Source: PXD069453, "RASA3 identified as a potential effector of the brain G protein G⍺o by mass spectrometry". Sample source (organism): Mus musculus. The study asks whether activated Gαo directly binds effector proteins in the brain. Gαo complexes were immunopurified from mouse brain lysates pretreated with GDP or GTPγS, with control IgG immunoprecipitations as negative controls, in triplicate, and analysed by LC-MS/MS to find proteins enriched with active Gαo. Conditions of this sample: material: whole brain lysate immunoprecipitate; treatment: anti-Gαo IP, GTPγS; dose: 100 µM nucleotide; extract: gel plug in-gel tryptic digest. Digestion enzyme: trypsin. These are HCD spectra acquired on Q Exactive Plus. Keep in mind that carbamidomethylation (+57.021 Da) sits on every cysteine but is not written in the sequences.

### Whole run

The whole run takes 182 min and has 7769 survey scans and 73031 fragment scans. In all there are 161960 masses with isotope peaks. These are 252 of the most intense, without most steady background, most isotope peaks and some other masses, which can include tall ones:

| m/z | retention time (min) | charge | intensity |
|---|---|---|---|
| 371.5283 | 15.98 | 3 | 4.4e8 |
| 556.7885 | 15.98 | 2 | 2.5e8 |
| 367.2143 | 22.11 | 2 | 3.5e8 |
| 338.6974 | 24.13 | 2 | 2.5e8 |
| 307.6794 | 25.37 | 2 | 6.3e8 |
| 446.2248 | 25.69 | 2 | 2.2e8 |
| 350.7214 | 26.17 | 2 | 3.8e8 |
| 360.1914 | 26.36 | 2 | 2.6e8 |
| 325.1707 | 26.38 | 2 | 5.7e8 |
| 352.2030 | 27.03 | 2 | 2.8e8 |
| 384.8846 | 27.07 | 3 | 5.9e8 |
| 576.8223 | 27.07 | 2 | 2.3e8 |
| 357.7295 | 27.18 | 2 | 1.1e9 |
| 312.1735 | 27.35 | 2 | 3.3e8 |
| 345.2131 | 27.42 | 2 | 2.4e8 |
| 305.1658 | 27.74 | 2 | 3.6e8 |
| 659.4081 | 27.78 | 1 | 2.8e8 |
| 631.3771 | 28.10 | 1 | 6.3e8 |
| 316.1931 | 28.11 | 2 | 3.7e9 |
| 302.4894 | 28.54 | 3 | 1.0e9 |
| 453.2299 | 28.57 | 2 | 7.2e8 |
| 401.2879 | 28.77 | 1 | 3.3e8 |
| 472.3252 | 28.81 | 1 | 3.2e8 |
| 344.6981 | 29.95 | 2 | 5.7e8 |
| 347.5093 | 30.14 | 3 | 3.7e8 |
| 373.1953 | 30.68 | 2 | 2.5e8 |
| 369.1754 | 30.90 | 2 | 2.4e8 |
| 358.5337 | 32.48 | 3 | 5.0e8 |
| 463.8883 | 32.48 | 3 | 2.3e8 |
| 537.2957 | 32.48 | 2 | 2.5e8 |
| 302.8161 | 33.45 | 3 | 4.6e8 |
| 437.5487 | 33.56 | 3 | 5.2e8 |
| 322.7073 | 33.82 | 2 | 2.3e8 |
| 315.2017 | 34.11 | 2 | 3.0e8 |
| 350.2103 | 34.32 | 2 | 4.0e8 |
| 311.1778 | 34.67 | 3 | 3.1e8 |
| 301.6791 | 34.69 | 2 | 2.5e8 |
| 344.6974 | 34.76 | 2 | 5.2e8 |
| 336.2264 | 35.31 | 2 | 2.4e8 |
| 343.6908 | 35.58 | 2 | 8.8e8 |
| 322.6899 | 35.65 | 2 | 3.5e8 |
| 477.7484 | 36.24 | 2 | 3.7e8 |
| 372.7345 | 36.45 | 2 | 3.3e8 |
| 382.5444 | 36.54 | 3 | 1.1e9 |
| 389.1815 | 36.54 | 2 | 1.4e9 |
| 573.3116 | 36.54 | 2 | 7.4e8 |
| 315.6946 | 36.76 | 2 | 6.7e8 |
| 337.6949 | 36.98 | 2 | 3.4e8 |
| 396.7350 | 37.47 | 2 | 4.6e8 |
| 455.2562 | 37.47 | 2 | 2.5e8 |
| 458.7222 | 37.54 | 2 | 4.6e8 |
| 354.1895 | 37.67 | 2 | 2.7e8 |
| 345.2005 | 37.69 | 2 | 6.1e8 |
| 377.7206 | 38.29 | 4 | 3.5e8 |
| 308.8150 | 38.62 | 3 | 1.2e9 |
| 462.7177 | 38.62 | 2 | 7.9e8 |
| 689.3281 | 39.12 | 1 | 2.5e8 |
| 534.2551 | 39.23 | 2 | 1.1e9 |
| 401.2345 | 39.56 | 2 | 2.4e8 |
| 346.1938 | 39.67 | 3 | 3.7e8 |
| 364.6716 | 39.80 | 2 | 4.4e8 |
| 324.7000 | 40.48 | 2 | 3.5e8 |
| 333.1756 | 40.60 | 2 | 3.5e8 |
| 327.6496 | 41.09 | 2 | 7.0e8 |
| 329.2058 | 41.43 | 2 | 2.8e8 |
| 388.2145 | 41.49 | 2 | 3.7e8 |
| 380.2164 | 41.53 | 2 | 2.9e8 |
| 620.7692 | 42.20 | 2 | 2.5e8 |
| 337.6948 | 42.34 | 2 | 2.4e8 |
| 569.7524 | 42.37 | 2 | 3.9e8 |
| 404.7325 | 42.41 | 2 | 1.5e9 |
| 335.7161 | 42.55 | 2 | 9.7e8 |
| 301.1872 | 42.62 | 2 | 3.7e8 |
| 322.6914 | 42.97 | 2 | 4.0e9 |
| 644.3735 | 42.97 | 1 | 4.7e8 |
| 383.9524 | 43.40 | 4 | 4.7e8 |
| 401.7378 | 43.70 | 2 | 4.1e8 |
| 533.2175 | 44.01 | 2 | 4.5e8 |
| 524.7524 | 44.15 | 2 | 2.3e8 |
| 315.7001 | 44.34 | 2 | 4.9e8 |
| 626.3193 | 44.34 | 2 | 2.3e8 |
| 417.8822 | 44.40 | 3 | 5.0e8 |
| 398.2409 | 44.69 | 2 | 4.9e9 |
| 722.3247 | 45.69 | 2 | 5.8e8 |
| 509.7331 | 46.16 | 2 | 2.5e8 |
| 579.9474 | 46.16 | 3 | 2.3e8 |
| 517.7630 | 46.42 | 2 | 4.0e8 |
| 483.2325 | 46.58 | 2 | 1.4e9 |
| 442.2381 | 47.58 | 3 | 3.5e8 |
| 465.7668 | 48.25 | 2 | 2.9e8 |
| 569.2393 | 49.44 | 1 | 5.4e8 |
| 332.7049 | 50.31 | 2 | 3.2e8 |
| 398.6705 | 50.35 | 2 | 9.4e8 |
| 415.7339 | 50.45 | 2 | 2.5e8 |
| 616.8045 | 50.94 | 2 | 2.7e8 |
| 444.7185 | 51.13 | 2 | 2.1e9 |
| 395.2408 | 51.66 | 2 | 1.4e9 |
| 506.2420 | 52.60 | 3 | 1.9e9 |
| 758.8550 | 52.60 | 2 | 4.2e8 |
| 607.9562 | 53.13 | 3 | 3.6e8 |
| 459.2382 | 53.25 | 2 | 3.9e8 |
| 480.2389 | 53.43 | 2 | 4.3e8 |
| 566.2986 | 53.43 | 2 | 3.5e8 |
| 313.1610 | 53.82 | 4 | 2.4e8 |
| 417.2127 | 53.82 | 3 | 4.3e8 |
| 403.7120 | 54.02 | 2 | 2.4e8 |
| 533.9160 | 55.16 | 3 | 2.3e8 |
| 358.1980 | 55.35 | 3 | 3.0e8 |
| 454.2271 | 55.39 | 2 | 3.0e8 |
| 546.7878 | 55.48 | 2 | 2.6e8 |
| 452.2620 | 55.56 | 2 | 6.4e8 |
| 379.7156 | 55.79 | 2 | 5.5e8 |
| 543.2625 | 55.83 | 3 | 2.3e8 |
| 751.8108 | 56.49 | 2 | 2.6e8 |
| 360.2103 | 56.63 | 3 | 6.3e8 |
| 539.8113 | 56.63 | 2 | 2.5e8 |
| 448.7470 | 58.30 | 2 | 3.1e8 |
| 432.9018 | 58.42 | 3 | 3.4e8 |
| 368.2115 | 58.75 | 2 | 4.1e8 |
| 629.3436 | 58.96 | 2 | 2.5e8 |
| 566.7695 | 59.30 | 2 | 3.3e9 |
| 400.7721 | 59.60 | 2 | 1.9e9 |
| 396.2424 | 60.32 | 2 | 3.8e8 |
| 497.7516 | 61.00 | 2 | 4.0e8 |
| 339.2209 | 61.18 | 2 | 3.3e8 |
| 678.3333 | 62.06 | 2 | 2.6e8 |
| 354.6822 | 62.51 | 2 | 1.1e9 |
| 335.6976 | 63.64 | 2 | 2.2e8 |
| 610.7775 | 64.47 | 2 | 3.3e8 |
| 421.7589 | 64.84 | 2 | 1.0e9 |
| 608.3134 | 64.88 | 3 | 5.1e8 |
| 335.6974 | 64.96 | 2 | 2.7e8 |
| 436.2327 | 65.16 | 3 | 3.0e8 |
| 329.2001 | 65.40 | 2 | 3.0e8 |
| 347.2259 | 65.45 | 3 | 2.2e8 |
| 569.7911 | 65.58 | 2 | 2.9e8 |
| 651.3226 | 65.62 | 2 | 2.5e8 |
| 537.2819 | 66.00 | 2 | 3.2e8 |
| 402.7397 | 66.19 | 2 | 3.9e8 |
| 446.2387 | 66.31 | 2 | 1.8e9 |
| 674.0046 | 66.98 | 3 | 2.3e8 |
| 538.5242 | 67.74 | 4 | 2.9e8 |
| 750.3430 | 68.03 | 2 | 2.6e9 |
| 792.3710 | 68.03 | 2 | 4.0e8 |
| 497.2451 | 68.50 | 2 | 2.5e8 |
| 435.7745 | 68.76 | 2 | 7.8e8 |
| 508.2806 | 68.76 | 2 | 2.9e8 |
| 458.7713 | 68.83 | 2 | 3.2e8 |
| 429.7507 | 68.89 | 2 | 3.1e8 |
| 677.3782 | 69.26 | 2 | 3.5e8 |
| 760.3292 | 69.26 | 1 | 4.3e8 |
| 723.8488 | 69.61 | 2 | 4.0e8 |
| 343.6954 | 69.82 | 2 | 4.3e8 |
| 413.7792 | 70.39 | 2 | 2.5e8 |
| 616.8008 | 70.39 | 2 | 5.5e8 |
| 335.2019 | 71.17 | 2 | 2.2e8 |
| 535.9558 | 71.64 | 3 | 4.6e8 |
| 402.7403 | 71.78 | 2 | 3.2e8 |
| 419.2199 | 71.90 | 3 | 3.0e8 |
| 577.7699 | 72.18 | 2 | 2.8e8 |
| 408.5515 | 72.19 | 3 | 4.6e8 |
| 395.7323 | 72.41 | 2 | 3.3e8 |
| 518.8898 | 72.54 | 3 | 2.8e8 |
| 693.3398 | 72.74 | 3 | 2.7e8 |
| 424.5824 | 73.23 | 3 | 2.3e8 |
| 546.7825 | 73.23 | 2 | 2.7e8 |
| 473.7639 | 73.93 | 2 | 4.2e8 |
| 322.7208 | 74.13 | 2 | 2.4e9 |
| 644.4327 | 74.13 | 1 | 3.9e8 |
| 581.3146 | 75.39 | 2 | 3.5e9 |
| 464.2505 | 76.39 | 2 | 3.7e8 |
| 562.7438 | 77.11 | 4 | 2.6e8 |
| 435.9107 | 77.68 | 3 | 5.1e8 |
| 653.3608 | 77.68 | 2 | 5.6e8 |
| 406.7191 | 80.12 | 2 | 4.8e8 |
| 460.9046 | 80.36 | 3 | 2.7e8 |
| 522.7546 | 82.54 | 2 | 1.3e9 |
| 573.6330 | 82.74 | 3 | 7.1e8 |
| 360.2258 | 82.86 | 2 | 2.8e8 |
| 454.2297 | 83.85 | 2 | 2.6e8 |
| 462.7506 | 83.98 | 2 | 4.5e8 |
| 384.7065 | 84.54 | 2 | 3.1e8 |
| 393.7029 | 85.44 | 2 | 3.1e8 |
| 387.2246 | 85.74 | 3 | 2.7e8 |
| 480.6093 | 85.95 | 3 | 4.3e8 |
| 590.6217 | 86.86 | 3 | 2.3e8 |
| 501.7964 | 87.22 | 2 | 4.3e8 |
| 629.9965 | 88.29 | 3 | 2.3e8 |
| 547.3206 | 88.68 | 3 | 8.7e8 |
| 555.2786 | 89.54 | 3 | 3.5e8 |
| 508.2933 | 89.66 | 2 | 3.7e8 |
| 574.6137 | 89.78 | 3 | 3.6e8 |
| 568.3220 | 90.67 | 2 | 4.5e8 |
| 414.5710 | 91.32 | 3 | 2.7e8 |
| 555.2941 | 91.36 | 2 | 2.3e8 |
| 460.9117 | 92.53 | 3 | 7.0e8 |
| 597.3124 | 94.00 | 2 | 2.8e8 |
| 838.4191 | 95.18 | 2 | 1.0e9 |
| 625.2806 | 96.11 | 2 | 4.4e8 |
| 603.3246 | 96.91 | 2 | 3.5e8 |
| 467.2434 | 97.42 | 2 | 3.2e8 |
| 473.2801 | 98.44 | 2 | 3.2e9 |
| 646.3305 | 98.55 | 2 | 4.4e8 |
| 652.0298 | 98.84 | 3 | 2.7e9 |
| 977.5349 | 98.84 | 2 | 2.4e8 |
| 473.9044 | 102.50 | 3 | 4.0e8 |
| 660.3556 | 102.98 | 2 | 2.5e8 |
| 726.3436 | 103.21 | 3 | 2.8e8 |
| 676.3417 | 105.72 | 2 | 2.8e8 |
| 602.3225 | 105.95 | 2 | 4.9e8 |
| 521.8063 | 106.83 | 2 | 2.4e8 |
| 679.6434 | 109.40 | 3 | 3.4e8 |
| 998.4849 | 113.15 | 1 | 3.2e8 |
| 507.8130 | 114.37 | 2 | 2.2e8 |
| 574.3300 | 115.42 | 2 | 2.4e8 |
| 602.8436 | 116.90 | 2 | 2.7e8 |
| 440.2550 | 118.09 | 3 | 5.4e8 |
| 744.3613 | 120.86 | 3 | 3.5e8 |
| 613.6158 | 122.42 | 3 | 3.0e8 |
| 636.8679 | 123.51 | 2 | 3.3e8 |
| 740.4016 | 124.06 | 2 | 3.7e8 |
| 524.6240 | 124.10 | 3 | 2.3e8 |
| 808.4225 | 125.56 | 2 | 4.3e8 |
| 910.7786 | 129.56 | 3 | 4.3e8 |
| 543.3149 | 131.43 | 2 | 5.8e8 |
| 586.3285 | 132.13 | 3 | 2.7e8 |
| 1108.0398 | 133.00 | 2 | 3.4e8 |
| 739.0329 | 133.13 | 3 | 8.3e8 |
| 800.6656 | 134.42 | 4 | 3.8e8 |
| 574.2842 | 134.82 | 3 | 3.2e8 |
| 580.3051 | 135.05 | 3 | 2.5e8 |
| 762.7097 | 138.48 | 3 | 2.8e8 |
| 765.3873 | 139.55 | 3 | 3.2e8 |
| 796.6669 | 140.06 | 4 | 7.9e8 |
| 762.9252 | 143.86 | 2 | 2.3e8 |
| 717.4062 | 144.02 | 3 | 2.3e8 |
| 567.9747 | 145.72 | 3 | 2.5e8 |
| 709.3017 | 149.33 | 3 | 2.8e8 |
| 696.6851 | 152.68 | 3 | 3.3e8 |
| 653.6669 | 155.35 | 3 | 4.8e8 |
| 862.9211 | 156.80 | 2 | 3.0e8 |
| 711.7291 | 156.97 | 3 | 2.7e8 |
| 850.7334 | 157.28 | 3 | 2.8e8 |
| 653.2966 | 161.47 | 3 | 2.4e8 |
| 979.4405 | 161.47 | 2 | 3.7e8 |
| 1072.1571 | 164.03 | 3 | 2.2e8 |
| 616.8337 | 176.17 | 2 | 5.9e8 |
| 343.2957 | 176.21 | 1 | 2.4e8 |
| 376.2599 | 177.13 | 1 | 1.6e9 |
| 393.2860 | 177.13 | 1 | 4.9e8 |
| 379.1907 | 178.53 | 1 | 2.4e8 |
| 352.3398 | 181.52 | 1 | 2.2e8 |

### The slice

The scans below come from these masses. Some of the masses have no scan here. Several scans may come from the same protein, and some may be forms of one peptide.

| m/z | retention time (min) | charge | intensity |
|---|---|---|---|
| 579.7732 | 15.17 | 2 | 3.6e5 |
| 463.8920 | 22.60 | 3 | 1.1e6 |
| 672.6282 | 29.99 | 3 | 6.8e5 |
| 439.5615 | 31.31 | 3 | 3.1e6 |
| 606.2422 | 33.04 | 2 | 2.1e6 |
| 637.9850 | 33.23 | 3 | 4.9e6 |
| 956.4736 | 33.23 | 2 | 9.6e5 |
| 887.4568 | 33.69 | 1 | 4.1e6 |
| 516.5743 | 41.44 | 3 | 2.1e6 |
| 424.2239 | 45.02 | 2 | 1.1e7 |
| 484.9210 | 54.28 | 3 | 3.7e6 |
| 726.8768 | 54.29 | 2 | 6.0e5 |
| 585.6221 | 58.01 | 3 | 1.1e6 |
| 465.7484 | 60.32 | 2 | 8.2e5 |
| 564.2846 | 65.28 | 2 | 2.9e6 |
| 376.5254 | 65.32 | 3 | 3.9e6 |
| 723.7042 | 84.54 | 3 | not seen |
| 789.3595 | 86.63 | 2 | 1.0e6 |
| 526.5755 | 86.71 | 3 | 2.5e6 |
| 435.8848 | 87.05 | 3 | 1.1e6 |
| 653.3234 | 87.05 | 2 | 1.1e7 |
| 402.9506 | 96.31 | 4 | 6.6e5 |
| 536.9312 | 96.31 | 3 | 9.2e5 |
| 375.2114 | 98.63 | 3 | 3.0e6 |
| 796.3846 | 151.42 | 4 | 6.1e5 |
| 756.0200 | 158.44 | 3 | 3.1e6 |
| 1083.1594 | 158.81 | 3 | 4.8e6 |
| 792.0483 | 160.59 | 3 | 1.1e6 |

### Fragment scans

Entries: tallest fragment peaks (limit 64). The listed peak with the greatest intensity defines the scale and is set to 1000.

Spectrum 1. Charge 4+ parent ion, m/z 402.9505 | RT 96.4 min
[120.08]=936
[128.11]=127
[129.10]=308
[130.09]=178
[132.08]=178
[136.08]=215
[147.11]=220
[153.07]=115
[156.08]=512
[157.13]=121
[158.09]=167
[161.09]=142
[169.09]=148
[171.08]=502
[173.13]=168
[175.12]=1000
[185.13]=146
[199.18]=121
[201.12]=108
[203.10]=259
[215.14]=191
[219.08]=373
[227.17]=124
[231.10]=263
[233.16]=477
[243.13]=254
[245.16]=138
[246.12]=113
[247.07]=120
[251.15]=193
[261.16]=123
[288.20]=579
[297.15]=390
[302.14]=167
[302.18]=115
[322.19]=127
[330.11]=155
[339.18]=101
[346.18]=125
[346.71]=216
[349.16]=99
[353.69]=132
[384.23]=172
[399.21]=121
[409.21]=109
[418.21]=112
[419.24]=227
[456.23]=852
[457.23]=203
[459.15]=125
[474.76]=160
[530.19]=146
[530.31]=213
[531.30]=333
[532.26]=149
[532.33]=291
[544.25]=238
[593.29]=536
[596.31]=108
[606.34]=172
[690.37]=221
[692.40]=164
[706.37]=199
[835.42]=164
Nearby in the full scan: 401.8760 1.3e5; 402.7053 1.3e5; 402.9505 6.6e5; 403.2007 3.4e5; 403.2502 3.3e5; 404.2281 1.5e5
Identified fragments:
175.12 y1 +R
399.21 y3 +HS
456.23 y4 +G
593.29 y5 +H
297.15 y5 2+
706.37 y6 +L
353.69 y6 2+
835.42 y7 +E
418.21 y7 2+
474.76 y8 2+ +L
247.07 b2 +N(+0.98)M
158.09 y1-NH3
409.21 y7-H2O 2+
330.11 b3-H2O
459.15 b4-H2O
530.19 b5-H2O
219.08 a2
302.14 internal TEA
Suggested sequence: N(+0.98)MTEALLELHGHSR, probability 0.98

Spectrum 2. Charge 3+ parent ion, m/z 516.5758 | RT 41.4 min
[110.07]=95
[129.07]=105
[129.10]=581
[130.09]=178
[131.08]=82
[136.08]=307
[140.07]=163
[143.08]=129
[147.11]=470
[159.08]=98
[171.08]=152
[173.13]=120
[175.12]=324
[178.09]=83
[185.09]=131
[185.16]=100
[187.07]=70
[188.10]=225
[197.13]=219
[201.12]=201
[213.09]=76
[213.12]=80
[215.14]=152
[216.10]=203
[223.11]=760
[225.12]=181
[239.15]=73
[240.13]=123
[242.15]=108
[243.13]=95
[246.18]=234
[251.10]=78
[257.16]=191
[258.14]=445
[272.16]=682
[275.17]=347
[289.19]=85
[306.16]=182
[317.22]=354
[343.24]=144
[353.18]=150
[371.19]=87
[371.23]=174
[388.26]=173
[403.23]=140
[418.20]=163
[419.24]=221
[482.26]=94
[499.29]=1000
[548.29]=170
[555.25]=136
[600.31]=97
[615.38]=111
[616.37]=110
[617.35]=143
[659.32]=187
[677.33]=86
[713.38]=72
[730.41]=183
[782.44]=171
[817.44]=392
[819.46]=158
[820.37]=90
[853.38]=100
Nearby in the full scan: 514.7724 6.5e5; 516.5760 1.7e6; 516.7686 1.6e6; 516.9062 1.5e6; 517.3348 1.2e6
Identified fragments:
175.12 y1 +R
306.16 y2 +M
419.24 y3 +I
548.29 y4 +E
677.33 y5 +E
659.32 y11 2+
213.09 b2-H2O
555.25 b5-H2O
853.38 b8-H2O
Suggested sequence: ETGERPSNEEIMR, probability 0.90
Probably mixed in: NTSDVINAAK (2+, m/z 516.77): y1 147.11, b2 216.10, y3 289.19, y4 403.23, y6 615.38, y7 730.41, y8 817.44

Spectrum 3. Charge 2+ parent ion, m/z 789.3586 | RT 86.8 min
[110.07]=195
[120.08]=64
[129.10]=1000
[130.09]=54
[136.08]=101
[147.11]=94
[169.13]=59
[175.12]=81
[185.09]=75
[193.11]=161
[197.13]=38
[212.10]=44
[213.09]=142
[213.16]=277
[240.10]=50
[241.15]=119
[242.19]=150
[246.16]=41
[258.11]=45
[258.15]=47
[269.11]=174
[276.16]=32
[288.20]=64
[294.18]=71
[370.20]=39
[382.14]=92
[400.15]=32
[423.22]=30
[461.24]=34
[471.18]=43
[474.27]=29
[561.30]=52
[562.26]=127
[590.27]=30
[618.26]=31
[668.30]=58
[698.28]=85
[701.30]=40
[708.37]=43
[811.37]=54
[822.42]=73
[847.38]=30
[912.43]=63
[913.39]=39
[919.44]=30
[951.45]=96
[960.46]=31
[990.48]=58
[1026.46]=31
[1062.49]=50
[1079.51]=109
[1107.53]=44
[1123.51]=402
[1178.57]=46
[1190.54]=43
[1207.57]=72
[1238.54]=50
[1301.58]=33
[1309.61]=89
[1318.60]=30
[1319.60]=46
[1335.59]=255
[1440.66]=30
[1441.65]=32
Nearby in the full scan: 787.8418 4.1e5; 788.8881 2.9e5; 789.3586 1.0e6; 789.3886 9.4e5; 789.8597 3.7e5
Identified fragments:
147.11 y1 +K
276.16 y2 +E
461.24 y4 +AN
590.27 y5 +E
847.38 y7 +EQ
960.46 y8 +I
1107.53 y9 +F
1178.57 y10 +A
1309.61 y11 +M
1440.66 y12 +M
269.11 b2 +HM
400.15 b3 +M
471.18 b4 +A
618.26 b5 +F
129.10 y1-H2O
130.09 y1-NH3
258.15 y2-H2O
382.14 b3-H2O
110.07 imm(H)
120.08 imm(F)
1441.65 y12 isotope
Suggested sequence: HMMAFIEQEANEK, probability 0.99

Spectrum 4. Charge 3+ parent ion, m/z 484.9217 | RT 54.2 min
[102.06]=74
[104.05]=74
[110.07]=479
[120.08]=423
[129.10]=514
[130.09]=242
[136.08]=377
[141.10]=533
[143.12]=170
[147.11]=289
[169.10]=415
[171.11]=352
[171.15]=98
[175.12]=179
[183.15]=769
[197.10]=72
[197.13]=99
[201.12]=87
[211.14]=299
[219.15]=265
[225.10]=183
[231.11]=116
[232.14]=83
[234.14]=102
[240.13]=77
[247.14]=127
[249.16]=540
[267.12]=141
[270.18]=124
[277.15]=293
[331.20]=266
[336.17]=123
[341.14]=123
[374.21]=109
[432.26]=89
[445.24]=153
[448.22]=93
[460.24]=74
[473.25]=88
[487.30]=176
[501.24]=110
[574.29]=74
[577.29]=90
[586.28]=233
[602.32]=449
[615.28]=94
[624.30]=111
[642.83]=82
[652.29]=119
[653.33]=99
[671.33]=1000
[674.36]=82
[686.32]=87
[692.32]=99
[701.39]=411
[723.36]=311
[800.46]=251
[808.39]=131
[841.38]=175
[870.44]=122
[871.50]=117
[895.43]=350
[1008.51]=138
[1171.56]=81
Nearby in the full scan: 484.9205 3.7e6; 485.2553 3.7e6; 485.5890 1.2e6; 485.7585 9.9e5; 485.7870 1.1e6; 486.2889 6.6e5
Identified fragments:
147.11 y1 +K
234.14 y2 +S
331.20 y3 +P
574.29 y5 +EN
671.33 y6 +P
336.17 y6 2+
808.39 y7 +H
895.43 y8 +S
448.22 y8 2+
586.28 y10 2+ +YI
642.83 y11 2+ +I
169.10 b2 +AP
445.24 b4 +IY
1008.51 b9
129.10 y1-H2O
130.09 y1-NH3
653.33 y6-H2O
141.10 a2
341.14 internal PEN
374.21 internal PIY
501.24 internal YISH
102.06 imm(E)
110.07 imm(H)
136.08 imm(Y)
Suggested sequence: APIYISHPENPSK, probability 0.99

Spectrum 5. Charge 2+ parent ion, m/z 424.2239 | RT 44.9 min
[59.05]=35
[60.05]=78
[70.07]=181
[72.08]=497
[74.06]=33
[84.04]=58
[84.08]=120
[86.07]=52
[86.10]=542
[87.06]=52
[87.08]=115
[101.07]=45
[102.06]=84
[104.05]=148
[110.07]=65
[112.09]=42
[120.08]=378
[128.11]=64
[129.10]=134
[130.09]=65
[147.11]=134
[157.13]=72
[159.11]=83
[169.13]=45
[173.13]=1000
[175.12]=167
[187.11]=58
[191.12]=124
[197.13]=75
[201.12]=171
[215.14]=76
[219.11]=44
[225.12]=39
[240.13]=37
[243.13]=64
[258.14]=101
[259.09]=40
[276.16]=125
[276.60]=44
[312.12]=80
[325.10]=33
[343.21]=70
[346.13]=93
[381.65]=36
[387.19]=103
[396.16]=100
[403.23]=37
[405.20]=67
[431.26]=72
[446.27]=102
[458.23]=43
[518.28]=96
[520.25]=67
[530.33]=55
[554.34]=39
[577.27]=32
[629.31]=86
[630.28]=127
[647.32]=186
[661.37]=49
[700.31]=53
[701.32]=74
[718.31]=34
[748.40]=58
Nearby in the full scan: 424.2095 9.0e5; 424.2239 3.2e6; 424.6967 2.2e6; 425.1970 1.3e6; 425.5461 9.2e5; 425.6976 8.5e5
Identified fragments:
147.11 y1 +K
276.16 y2 +E
405.20 y3 +E
518.28 y4 +I
647.32 y5 +E
201.12 b2 +SL
129.10 y1-H2O
130.09 y1-NH3
258.14 y2-H2O
387.19 y3-H2O
629.31 y5-H2O
60.05 a1
173.13 a2
84.04 imm(E-H2O)
84.08 imm(K-NH3)
86.10 imm(L/I)
102.06 imm(E)
Suggested sequence: SLEIEEK, probability 0.99

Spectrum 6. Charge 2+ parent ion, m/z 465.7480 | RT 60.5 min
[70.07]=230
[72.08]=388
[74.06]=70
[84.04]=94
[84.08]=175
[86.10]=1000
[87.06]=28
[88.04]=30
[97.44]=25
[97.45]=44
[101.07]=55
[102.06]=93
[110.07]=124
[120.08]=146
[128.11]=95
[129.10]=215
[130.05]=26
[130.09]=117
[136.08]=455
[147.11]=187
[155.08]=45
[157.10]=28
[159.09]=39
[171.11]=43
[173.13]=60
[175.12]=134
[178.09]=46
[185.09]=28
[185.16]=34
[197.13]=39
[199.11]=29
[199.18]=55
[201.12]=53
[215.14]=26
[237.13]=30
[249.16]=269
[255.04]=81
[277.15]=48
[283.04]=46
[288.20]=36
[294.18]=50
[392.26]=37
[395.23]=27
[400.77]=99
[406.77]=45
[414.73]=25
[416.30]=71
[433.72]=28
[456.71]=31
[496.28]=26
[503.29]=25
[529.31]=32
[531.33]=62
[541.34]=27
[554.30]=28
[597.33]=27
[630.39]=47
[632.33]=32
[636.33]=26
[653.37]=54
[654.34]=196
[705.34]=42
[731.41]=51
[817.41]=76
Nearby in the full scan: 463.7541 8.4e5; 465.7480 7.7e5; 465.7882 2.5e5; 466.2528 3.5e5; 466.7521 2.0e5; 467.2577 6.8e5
Identified fragments:
147.11 y1 +K
294.18 y2 +F
395.23 y3 +T
496.28 y4 +T
597.33 y5 +T
654.34 y6 +G
817.41 y7 +Y
277.15 b2 +LY
129.10 y1-H2O
130.09 y1-NH3
636.33 y6-H2O
249.16 a2
74.06 imm(T)
84.08 imm(K-NH3)
86.10 imm(L/I)
120.08 imm(F)
136.08 imm(Y)
Suggested sequence: LYGTTTFK, probability 0.99

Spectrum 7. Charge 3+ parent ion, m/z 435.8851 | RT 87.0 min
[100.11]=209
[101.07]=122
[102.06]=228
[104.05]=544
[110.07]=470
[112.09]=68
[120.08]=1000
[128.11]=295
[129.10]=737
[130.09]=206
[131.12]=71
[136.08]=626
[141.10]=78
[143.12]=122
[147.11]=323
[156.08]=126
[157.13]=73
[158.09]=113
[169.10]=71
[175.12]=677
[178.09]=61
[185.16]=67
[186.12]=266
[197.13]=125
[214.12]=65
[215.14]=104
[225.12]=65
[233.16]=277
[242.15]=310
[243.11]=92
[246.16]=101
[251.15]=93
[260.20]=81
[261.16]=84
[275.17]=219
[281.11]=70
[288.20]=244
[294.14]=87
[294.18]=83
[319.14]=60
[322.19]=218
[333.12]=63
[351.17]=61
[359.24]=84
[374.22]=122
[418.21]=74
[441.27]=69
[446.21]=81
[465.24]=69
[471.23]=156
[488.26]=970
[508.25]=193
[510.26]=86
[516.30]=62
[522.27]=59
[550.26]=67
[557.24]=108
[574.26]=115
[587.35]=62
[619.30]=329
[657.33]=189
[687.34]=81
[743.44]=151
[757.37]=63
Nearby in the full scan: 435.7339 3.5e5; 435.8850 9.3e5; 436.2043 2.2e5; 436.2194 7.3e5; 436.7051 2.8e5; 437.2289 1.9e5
Identified fragments:
175.12 y1 +R
246.16 y2 +A
374.22 y3 +Q
488.26 y4 +N
619.30 y5 +M
242.15 b2 +IQ
574.26 b5 +MSN
687.34 b6 +L
158.09 y1-NH3
471.23 y4-NH3
225.12 b2-NH3
557.24 b5-NH3
333.12 internal MSN
446.21 internal MSNL
101.07 imm(Q)
104.05 imm(M)
112.09 imm(R-NH3)
Suggested sequence: IQMSNLMNQAR, probability 0.99

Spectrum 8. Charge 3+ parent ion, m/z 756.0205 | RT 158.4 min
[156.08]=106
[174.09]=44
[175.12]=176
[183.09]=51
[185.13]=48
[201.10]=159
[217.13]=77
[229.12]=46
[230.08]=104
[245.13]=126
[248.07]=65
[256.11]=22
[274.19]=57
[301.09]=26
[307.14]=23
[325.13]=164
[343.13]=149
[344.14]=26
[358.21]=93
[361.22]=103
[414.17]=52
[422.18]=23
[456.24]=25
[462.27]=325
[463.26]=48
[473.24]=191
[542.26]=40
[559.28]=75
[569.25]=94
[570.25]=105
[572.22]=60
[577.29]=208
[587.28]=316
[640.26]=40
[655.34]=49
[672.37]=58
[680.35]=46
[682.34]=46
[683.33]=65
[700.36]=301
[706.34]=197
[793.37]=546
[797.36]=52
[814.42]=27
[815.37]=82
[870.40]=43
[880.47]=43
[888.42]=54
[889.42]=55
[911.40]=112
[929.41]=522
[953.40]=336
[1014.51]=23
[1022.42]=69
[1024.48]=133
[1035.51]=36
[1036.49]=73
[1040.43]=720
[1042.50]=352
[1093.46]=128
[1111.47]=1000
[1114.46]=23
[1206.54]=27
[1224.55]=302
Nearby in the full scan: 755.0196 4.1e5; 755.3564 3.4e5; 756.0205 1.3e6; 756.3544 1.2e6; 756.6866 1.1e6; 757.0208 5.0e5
Identified fragments:
175.12 y1 +R
274.19 y2 +V
361.22 y3 +S
462.27 y4 +T
577.29 y5 +D
706.34 y6 +E
793.37 y7 +S
953.40 y8 +C
1040.43 y9 +S
1111.47 y10 +A
1224.55 y11 +I
815.37 b6
929.41 b7 +N
1042.50 b8 +I
559.28 y5-H2O
1022.42 y9-H2O
1093.46 y10-H2O
1206.54 y11-H2O
325.13 b2-H2O
422.18 b3-H2O
569.25 b4-H2O
797.36 b6-H2O
911.40 b7-H2O
1024.48 b8-H2O
201.10 a1
185.13 internal IA
217.13 internal PF-CO
229.12 internal ID
230.08 internal DN
245.13 internal PF
248.07 internal SC
358.21 internal PFI
473.24 internal PFID
587.28 internal PFIDN
Suggested sequence: (+42.01)-WNPFIDNIIASCSEDTSVR, probability 0.90

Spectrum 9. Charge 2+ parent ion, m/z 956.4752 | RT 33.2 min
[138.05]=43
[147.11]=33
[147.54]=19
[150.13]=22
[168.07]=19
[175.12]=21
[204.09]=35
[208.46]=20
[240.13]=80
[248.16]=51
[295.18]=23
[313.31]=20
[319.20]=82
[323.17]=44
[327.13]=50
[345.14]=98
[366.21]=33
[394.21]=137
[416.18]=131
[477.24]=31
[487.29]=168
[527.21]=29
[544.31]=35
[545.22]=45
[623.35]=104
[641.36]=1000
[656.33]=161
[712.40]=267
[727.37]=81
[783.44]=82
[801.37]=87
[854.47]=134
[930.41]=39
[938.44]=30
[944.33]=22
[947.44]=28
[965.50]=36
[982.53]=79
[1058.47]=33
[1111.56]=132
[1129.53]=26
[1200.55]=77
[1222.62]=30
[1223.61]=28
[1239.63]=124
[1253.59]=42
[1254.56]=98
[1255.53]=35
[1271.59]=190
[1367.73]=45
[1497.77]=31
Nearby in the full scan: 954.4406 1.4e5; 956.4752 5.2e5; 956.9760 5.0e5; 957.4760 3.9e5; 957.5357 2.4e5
Identified fragments:
147.11 y1 +K
248.16 y2 +T
319.20 y3 +A
487.29 y5 +PA
544.31 y6 +G
641.36 y7 +P
712.40 y8 +A
783.44 y9 +A
854.47 y10 +A
982.53 y11 +Q
1111.56 y12 +E
1239.63 y13 +Q
1367.73 y14 +K
345.14 b3 +DTQ
416.18 b4 +A
545.22 b5 +E
801.37 b7 +KQ
930.41 b8 +E
1058.47 b9 +Q
1200.55 b11 +AA
1271.59 b12 +A
623.35 y7-H2O
965.50 y11-NH3
1222.62 y13-NH3
327.13 b3-H2O
527.21 b5-H2O
1253.59 b12-H2O
1254.56 b12-NH3
240.13 internal AAP
323.17 internal APGP
394.21 internal PGPAA
Suggested sequence: DTQAEKQEQAAAPGPAATK, probability 0.99

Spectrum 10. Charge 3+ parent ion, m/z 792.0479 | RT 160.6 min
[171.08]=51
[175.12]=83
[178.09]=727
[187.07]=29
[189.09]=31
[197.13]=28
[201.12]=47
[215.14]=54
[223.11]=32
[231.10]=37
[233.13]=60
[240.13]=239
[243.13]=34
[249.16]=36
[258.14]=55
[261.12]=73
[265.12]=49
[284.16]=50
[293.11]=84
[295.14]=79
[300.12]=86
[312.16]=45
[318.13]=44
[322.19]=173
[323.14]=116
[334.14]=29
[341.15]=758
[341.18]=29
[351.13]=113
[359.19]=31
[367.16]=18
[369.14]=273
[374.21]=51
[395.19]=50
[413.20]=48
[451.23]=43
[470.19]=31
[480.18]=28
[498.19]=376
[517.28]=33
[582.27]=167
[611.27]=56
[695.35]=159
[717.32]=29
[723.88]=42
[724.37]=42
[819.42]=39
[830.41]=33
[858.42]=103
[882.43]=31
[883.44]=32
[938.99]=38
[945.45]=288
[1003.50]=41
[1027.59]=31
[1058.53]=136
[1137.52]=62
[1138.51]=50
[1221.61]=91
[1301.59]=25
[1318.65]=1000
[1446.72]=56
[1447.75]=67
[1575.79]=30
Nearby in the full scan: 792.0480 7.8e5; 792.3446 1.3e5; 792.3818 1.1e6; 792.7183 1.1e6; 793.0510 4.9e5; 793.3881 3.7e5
Identified fragments:
175.12 y1 +R
322.19 y2 +F
451.23 y3 +E
582.27 y4 +M
695.35 y5 +L
858.42 y6 +Y
945.45 y7 +S
1058.53 y8 +L
1221.61 y9 +Y
1318.65 y10 +P
723.88 y11 2+ +K
1575.79 y12 +E
882.43 y14 2+ +ST
938.99 y15 2+ +I
1003.50 y16 2+ +E
369.14 b2 +(+42.01)-YY
498.19 b3 +E
611.27 b4 +I
830.41 y13-NH3 2+
351.13 b2-H2O
480.18 b3-H2O
178.09 a1
341.15 a2
470.19 a3
171.08 internal ST-H2O
189.09 internal ST
201.12 internal IS
215.14 internal EI-CO
231.10 internal TE
233.13 internal PY-CO
240.13 internal EK-H2O
243.13 internal EI
258.14 internal EK
261.12 internal PY
265.12 internal YE-CO
293.11 internal YE
300.12 internal STE-H2O
318.13 internal STE
341.18 internal TEK-H2O
359.19 internal TEK
374.21 internal PYL
724.37 y11 2+ isotope
Suggested sequence: (+42.01)-YYEISTEKPYLSYLMEFR, probability 0.85

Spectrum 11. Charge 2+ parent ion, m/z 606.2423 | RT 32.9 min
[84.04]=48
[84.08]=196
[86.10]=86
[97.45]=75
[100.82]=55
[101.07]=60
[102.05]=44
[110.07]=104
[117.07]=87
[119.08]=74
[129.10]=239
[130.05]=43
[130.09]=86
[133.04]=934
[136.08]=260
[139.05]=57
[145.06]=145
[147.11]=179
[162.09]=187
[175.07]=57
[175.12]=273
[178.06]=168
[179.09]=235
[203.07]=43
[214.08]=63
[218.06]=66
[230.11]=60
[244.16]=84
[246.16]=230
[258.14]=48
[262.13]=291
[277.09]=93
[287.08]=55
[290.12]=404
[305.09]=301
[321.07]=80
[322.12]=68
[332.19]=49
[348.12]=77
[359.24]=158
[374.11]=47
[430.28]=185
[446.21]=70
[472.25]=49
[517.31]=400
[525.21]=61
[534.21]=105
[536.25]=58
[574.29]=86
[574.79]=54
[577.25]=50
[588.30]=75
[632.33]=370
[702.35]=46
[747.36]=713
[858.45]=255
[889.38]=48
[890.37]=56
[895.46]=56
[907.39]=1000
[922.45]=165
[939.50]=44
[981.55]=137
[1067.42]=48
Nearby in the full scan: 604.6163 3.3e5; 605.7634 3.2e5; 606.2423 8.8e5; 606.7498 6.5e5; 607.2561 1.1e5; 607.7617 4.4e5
Identified fragments:
175.12 y1 +R
246.16 y2 +A
359.24 y3 +L
430.28 y4 +A
517.31 y5 +S
632.33 y6 +D
747.36 y7 +D
907.39 y8 +C
1067.42 y9 +C
534.21 y9 2+
145.06 b2 +SG
305.09 b3 +C
889.38 y8-H2O
890.37 y8-NH3
525.21 y9-H2O 2+
287.08 b3-H2O
117.07 a2
277.09 a3
175.07 internal DS-CO
203.07 internal DS
218.06 internal GC
321.07 internal CC
86.10 imm(L/I)
133.04 imm(C(cam))
Suggested sequence: SGCCDDSALAR, probability 0.99

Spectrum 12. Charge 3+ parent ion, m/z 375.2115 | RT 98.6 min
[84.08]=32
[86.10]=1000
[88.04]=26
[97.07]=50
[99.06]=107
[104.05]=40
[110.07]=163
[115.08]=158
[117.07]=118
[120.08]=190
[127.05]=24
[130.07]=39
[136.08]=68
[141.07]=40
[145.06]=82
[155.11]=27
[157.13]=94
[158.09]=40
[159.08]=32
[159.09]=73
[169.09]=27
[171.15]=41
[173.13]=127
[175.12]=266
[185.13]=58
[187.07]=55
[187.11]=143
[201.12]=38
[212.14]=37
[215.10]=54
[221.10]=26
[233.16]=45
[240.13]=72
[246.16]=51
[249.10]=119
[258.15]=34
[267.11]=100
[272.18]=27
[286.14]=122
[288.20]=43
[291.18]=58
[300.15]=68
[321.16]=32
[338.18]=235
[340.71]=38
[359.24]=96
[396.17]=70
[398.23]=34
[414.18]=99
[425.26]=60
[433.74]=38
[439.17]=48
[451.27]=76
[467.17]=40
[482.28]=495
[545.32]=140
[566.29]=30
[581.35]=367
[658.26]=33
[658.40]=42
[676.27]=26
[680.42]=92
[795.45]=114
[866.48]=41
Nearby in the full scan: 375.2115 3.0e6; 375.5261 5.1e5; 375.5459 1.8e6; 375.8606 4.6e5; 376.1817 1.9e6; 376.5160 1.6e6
Identified fragments:
175.12 y1 +R
288.20 y2 +L
425.26 y3 +H
482.28 y4 +G
581.35 y5 +V
291.18 y5 2+
680.42 y6 +V
340.71 y6 2+
795.45 y7 +D
398.23 y7 2+
866.48 y8 +A
433.74 y8 2+
145.06 b2 +GS
258.15 b3 +L
158.09 y1-NH3
127.05 b2-H2O
240.13 b3-H2O
117.07 a2
157.13 internal LA-CO
159.08 internal AD-CO
173.13 internal SL-CO
185.13 internal LA
187.07 internal AD
187.11 internal DV-CO
201.12 internal SL
215.10 internal DV
286.14 internal ADV
300.15 internal LAD
86.10 imm(L/I)
88.04 imm(D)
110.07 imm(H)
Suggested sequence: GSLADVVGHLR, probability 0.99
Probably mixed in: EHFFDLYR (3+, m/z 376.18): b2 267.11, y2 338.18, b3 414.18, y3 451.27, y4 566.29, b5 676.27

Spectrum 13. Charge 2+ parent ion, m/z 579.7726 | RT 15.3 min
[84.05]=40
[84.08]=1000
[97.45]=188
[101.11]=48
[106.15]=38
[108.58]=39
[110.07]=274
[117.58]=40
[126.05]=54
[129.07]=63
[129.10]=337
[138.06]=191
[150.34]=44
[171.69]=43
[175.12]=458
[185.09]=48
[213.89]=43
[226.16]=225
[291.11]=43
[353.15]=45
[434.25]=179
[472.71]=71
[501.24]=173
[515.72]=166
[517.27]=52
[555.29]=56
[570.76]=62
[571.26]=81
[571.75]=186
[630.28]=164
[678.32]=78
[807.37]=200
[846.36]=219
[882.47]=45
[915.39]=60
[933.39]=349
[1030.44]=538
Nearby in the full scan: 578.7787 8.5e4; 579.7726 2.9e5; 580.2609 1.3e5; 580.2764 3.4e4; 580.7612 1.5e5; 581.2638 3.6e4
Identified fragments:
175.12 y1 +R
501.24 y5
630.28 y6 +E
846.36 y8 +SE
933.39 y9 +S
1030.44 y10 +P
515.72 y10 2+
226.16 b2 +KP
915.39 y9-H2O
101.11 a1
570.76 prec-H2O 2+
571.26 prec-NH3 2+
185.09 internal PS
84.05 imm(E-H2O)
84.08 imm(K-NH3)
Suggested sequence: KPSSEEGGPDR, probability 0.99

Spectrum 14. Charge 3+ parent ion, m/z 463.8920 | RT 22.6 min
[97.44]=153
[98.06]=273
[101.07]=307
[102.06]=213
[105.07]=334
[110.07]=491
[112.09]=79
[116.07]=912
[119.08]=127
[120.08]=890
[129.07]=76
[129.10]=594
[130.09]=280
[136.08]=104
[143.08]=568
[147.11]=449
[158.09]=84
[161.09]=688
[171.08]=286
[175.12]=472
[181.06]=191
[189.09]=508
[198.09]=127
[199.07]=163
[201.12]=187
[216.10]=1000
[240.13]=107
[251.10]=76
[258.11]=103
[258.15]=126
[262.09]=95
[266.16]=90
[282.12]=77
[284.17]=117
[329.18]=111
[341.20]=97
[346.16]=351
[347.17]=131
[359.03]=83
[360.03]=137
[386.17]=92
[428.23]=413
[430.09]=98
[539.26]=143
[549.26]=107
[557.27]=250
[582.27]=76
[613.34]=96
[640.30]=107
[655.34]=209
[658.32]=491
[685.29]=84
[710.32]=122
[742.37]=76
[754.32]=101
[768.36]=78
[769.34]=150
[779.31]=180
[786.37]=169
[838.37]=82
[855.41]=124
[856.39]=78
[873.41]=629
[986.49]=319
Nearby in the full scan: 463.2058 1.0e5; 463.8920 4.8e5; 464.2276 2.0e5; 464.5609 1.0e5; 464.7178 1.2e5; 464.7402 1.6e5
Identified fragments:
147.11 y1 +K
284.17 y2 +H
341.20 y3 +G
428.23 y4 +S
557.27 y5 +E
658.32 y6 +T
786.37 y7 +Q
873.41 y8 +S
986.49 y9 +L
189.09 b2 +ST
129.10 y1-H2O
130.09 y1-NH3
266.16 y2-H2O
539.26 y5-H2O
640.30 y6-H2O
768.36 y7-H2O
769.34 y7-NH3
549.26 y10-NH3 2+
171.08 b2-H2O
258.11 b3-H2O
386.17 b4-H2O
161.09 a2
282.12 internal SGH
329.18 internal SQL
101.07 imm(Q)
102.06 imm(E)
110.07 imm(H)
Suggested sequence: STSQLSQTESGHK, probability 0.99

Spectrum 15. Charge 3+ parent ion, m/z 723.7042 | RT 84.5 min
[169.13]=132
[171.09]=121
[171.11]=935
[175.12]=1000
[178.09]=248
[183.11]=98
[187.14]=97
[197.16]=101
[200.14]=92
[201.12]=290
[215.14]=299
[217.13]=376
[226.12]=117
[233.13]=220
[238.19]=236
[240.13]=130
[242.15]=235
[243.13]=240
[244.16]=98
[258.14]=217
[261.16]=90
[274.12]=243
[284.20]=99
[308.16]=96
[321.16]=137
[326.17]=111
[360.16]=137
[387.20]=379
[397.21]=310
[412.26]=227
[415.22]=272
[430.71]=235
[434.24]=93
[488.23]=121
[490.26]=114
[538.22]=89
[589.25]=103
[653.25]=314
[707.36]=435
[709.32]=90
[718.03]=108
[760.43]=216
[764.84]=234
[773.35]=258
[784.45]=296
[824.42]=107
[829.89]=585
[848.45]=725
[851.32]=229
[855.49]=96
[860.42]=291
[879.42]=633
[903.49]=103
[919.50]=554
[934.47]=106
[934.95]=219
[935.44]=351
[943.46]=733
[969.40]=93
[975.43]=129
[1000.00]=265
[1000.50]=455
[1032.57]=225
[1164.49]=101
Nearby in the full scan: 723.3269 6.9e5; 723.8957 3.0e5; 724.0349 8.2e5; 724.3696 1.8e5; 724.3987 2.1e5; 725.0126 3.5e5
Identified fragments:
175.12 y1 +R
860.42 y7
430.71 y7 2+
488.23 y8 2+ +D
709.32 y12 2+
773.35 y13 2+ +Q
829.89 y14 2+ +L
879.42 y15 2+ +V
943.46 y16 2+ +Q
1000.00 y17 2+ +I
171.11 b1 +(+42.01)-K
284.20 b2 +I
412.26 b3 +Q
764.84 y13-NH3 2+
934.95 y16-NH3 2+
718.03 prec-NH3 3+
935.44 y16-NH3 2+ isotope
1000.50 y17 2+ isotope
Suggested sequence: (+42.01)-KIQVLQQQADDAEERAER, probability 0.90

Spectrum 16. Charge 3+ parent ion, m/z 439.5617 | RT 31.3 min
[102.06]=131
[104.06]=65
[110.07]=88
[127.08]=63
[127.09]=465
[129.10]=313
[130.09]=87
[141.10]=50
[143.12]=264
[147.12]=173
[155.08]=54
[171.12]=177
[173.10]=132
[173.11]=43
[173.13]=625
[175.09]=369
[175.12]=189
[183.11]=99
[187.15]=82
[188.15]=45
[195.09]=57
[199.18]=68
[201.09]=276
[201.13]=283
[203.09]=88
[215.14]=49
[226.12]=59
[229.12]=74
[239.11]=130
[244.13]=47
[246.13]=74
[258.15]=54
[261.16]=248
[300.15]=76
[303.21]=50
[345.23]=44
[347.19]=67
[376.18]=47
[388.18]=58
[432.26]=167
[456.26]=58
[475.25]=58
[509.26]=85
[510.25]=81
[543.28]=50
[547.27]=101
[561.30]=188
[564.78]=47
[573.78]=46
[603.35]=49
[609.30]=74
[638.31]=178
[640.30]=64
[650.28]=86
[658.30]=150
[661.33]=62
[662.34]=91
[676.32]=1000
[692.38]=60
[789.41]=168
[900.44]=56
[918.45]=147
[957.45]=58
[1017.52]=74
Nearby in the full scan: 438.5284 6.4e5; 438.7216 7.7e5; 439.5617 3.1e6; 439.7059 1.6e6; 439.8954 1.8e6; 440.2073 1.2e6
Identified fragments:
147.12 y1 +K
261.16 y2 +N
376.18 y3 +D
475.25 y4 +V
603.35 y5 +K
789.41 y7 +GE
918.45 y8 +E
1017.52 y9 +V
509.26 y9 2+
573.78 y10 2+ +E
609.30 y11 2+ +A
171.12 b2 +VA
300.15 b3 +E
130.09 y1-NH3
244.13 y2-NH3
229.12 y4-H2O 2+
900.44 y8-H2O
564.78 y10-H2O 2+
510.25 b5-H2O
143.12 a2
Suggested sequence: VAEVEGEKVDNK, probability 0.99

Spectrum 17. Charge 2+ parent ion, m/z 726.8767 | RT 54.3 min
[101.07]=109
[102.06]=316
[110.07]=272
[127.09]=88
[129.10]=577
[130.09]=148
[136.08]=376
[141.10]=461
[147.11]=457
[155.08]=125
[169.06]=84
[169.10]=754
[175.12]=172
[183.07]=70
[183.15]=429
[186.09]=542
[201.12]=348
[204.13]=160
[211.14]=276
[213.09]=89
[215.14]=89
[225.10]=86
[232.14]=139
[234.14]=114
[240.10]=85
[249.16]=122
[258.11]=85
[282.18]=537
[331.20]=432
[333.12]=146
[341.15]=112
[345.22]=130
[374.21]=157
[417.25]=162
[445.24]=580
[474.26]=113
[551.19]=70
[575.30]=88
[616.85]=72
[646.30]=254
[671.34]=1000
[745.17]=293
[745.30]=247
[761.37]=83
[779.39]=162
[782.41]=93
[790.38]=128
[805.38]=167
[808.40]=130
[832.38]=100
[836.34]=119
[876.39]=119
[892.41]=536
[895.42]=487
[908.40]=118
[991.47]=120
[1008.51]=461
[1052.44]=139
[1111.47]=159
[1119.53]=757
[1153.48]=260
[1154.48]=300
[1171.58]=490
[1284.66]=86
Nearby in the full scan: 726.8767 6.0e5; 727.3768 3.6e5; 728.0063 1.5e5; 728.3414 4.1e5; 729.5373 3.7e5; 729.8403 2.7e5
The same neutral mass as scan 4, in a different charge state and at about the same time. The peaks in common include scan 4's b4, b9, y1, y2, y3, y6, y7 and y8.
Identified fragments:
147.11 y1 +K
234.14 y2 +S
331.20 y3 +P
671.34 y6 +PEN
808.40 y7 +H
895.42 y8 +S
1171.58 y10 +YI
1284.66 y11 +I
169.10 b2 +AP
282.18 b3 +I
445.24 b4 +Y
782.41 b7 +ISH
1008.51 b9 +PE
129.10 y1-H2O
130.09 y1-NH3
790.38 y7-H2O
991.47 y9-NH3
141.10 a2
417.25 a4
183.15 internal PI-CO
201.12 internal IS
211.14 internal PI
225.10 internal SH
341.15 internal PEN
374.21 internal PIY
102.06 imm(E)
110.07 imm(H)
136.08 imm(Y)
Suggested sequence: APIYISHPENPSK, probability 0.99

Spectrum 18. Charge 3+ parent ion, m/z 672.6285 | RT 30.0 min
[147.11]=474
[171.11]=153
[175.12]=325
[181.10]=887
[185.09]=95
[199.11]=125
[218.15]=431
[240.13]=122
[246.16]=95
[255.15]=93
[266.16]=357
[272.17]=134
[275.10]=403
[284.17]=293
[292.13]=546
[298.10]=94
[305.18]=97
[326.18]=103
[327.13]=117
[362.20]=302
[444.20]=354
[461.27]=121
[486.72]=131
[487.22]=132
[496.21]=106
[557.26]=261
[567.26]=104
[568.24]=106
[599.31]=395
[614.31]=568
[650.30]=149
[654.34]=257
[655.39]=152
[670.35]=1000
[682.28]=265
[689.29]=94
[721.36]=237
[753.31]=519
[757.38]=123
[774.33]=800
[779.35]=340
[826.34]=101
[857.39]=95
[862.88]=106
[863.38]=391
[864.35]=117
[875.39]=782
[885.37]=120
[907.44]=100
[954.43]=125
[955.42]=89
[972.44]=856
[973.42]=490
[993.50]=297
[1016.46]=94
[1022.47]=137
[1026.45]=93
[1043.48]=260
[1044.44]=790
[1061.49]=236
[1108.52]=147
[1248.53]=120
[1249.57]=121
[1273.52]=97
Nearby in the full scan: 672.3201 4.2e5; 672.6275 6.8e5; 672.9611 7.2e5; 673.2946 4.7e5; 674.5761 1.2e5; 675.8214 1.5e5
Identified fragments:
147.11 y1 +K
284.17 y2 +H
444.20 y3 +C
614.31 y5 +GI
774.33 y6 +C
875.39 y7 +T
972.44 y8 +P
486.72 y8 2+
1043.48 y9 +A
1273.52 y11 +DD
862.88 y15 2+
292.13 b2 +YQ
1044.44 b9
266.16 y2-H2O
857.39 y7-H2O
954.43 y8-H2O
955.42 y8-NH3
1026.45 y9-NH3
275.10 b2-NH3
171.11 internal GI
181.10 internal PT-H2O
199.11 internal PT
298.10 internal CH
496.21 internal HKDD
487.22 y8 2+ isotope
Suggested sequence: YQGEHKDDAPTCGICHK, probability 0.99

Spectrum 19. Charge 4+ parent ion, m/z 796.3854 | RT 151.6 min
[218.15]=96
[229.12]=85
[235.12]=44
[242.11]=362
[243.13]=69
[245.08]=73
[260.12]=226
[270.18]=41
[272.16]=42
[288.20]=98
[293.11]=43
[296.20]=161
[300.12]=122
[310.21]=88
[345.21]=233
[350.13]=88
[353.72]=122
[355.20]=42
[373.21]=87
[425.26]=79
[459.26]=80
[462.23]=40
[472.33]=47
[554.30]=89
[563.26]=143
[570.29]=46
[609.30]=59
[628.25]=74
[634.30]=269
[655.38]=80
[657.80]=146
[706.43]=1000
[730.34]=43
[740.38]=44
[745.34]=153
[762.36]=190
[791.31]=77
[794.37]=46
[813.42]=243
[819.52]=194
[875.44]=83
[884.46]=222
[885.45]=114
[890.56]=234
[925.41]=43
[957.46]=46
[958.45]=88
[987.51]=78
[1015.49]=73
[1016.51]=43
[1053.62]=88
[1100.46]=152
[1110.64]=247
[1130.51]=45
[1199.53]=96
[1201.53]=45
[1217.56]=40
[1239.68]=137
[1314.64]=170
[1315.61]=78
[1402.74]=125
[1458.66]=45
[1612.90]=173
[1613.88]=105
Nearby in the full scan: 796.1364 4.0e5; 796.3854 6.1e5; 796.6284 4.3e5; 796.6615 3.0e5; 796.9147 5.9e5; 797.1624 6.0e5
Identified fragments: none
Suggested sequence: unknown
Several fragments fit a peptide of similar m/z: TTGIVMDSGDGVTHTVPIYEGYALPHAILR (4+, m/z 796.66): b3 260.12, y2 288.20, b4 373.21, y4 472.33, y6 706.43, y7 819.52, y8 890.56, y9 1053.62, y10 1110.64, y11 1239.68, y12 1402.74

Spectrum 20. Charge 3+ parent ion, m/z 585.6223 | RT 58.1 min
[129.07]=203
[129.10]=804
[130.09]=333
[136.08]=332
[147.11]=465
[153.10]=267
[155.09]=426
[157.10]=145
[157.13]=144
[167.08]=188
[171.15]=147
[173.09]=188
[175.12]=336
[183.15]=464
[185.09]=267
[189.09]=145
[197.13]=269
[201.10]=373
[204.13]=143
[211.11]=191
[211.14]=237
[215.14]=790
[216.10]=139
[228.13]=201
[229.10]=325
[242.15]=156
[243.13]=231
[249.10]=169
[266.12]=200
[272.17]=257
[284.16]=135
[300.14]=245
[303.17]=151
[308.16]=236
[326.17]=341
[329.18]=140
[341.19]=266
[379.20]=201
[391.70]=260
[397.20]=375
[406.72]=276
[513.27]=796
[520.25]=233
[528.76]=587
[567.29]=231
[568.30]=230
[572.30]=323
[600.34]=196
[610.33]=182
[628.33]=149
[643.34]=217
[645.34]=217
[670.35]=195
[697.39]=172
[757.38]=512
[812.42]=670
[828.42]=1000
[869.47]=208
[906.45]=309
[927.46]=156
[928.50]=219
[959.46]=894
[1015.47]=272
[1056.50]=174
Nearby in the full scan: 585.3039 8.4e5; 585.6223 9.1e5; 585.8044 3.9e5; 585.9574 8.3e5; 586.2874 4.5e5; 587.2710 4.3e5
Identified fragments:
175.12 y1 +R
272.17 y2 +P
600.34 y5 +AEK
812.42 y7 +PD
406.72 y7 2+
927.46 y8 +D
189.09 a2
Suggested sequence: ESPSVLNTDPDAEKPR, probability 0.90

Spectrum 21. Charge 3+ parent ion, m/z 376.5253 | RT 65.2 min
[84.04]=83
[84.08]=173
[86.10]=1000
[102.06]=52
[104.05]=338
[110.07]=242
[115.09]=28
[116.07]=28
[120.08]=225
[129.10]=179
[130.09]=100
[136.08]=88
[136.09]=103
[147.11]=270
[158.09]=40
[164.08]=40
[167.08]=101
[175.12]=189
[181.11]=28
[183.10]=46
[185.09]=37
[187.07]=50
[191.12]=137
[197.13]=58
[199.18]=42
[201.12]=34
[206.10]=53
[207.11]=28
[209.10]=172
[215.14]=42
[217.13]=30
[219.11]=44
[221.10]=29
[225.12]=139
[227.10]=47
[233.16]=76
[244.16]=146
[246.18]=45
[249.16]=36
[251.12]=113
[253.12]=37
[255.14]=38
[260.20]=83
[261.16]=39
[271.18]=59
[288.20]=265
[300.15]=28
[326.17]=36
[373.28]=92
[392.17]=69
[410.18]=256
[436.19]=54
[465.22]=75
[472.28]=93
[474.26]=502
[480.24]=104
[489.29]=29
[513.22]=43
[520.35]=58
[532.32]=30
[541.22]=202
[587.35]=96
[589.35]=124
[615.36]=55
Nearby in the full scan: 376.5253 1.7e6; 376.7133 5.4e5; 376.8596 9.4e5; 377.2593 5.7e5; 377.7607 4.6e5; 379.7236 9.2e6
Identified fragments:
175.12 y1 +R
288.20 y2 +L
474.26 y4 +GE
587.35 y5 +L
209.10 b2 +HA
410.18 b4 +SN
541.22 b5 +M
158.09 y1-NH3
271.18 y2-NH3
392.17 b4-H2O
181.11 a2
513.22 a5
187.07 internal GE
300.15 internal LGE
84.04 imm(E-H2O)
86.10 imm(L/I)
102.06 imm(E)
104.05 imm(M)
110.07 imm(H)
Suggested sequence: HASNMLGELR, probability 0.99

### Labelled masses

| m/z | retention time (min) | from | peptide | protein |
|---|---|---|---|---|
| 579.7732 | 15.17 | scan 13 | KPSSEEGGPDR | Rims1 |
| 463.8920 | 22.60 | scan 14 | STSQLSQTESGHK | Rims1 |
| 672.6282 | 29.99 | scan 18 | YQGEHKDDAPTCGICHK | Rims1 |
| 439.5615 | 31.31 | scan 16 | VAEVEGEKVDNK | Letm1 |
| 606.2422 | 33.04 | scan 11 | SGCCDDSALAR | Camsap3 |
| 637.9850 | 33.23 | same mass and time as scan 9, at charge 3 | DTQAEKQEQAAAPGPAATK | Cend1 |
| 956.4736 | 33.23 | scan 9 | DTQAEKQEQAAAPGPAATK | Cend1 |
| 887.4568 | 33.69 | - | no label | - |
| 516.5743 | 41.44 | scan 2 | ETGERPSNEEIMR | Letm1 |
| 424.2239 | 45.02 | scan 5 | SLEIEEK | Ppp2r2a (or a close relative) |
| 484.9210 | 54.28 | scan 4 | APIYISHPENPSK | Camsap3 |
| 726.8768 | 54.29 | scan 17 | APIYISHPENPSK | Camsap3 |
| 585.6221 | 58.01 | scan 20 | ESPSVLNTDPDAEKPR | Hcn1 |
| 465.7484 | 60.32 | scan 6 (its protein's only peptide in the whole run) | LYGTTTFK | Exoc6b (rests on one peptide) |
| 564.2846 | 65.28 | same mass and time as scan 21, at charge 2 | HASNMLGELR | Vps35 |
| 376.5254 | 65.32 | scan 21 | HASNMLGELR | Vps35 |
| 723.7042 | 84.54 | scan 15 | (+42.01)-KIQVLQQQADDAEERAER | Tpm3 (or a close relative) |
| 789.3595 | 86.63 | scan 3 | HMMAFIEQEANEK | Atp6v1e1 (or a close relative) |
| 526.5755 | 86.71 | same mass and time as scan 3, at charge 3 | HMMAFIEQEANEK | Atp6v1e1 (or a close relative) |
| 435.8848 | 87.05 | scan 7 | IQMSNLMNQAR | Atp6v1e1 |
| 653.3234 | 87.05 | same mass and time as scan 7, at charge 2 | IQMSNLMNQAR | Atp6v1e1 |
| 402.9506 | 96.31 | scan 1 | N(+0.98)MTEALLELHGHSR | Coro2b |
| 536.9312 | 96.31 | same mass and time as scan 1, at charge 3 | N(+0.98)MTEALLELHGHSR | Coro2b |
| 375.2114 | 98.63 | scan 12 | GSLADVVGHLR | Rims1 |
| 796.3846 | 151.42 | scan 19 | no label | - |
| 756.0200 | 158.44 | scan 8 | (+42.01)-WNPFIDNIIASCSEDTSVR | Coro2b |
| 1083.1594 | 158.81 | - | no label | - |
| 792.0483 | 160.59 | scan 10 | (+42.01)-YYEISTEKPYLSYLMEFR | Coro2b |

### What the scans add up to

- Scans 1, 8 and 10: 3 peptides of Coronin-2B (Coro2b, Q8BH44). These scans cover residues 95-113, 125-138 and 297-314 of its 480 residues.
- Scans 2 and 16: 2 peptides of Mitochondrial proton/calcium exchanger protein (Letm1, Q9Z2I0). These scans cover residues 294-306 and 451-462 of its 738 residues.
- Scans 3 and 7: 2 peptides of V-type proton ATPase subunit E 1 (Atp6v1e1, P50518). These scans cover residues 14-26 and 70-80 of its 226 residues. 1 of the peptides could also come from a close relative.
- Scans 4, 11 and 17: 2 peptides of Calmodulin-regulated spectrin-associated protein 3 (Camsap3, Q80VC9). These scans cover residues 517-529 and 1023-1033 of its 1252 residues.
- Scans 12, 13, 14 and 18: 4 peptides of Regulating synaptic membrane exocytosis protein 1 (Rims1, Q99NE5). These scans cover residues 93-103, 128-144, 476-486 and 1219-1231 of its 1463 residues.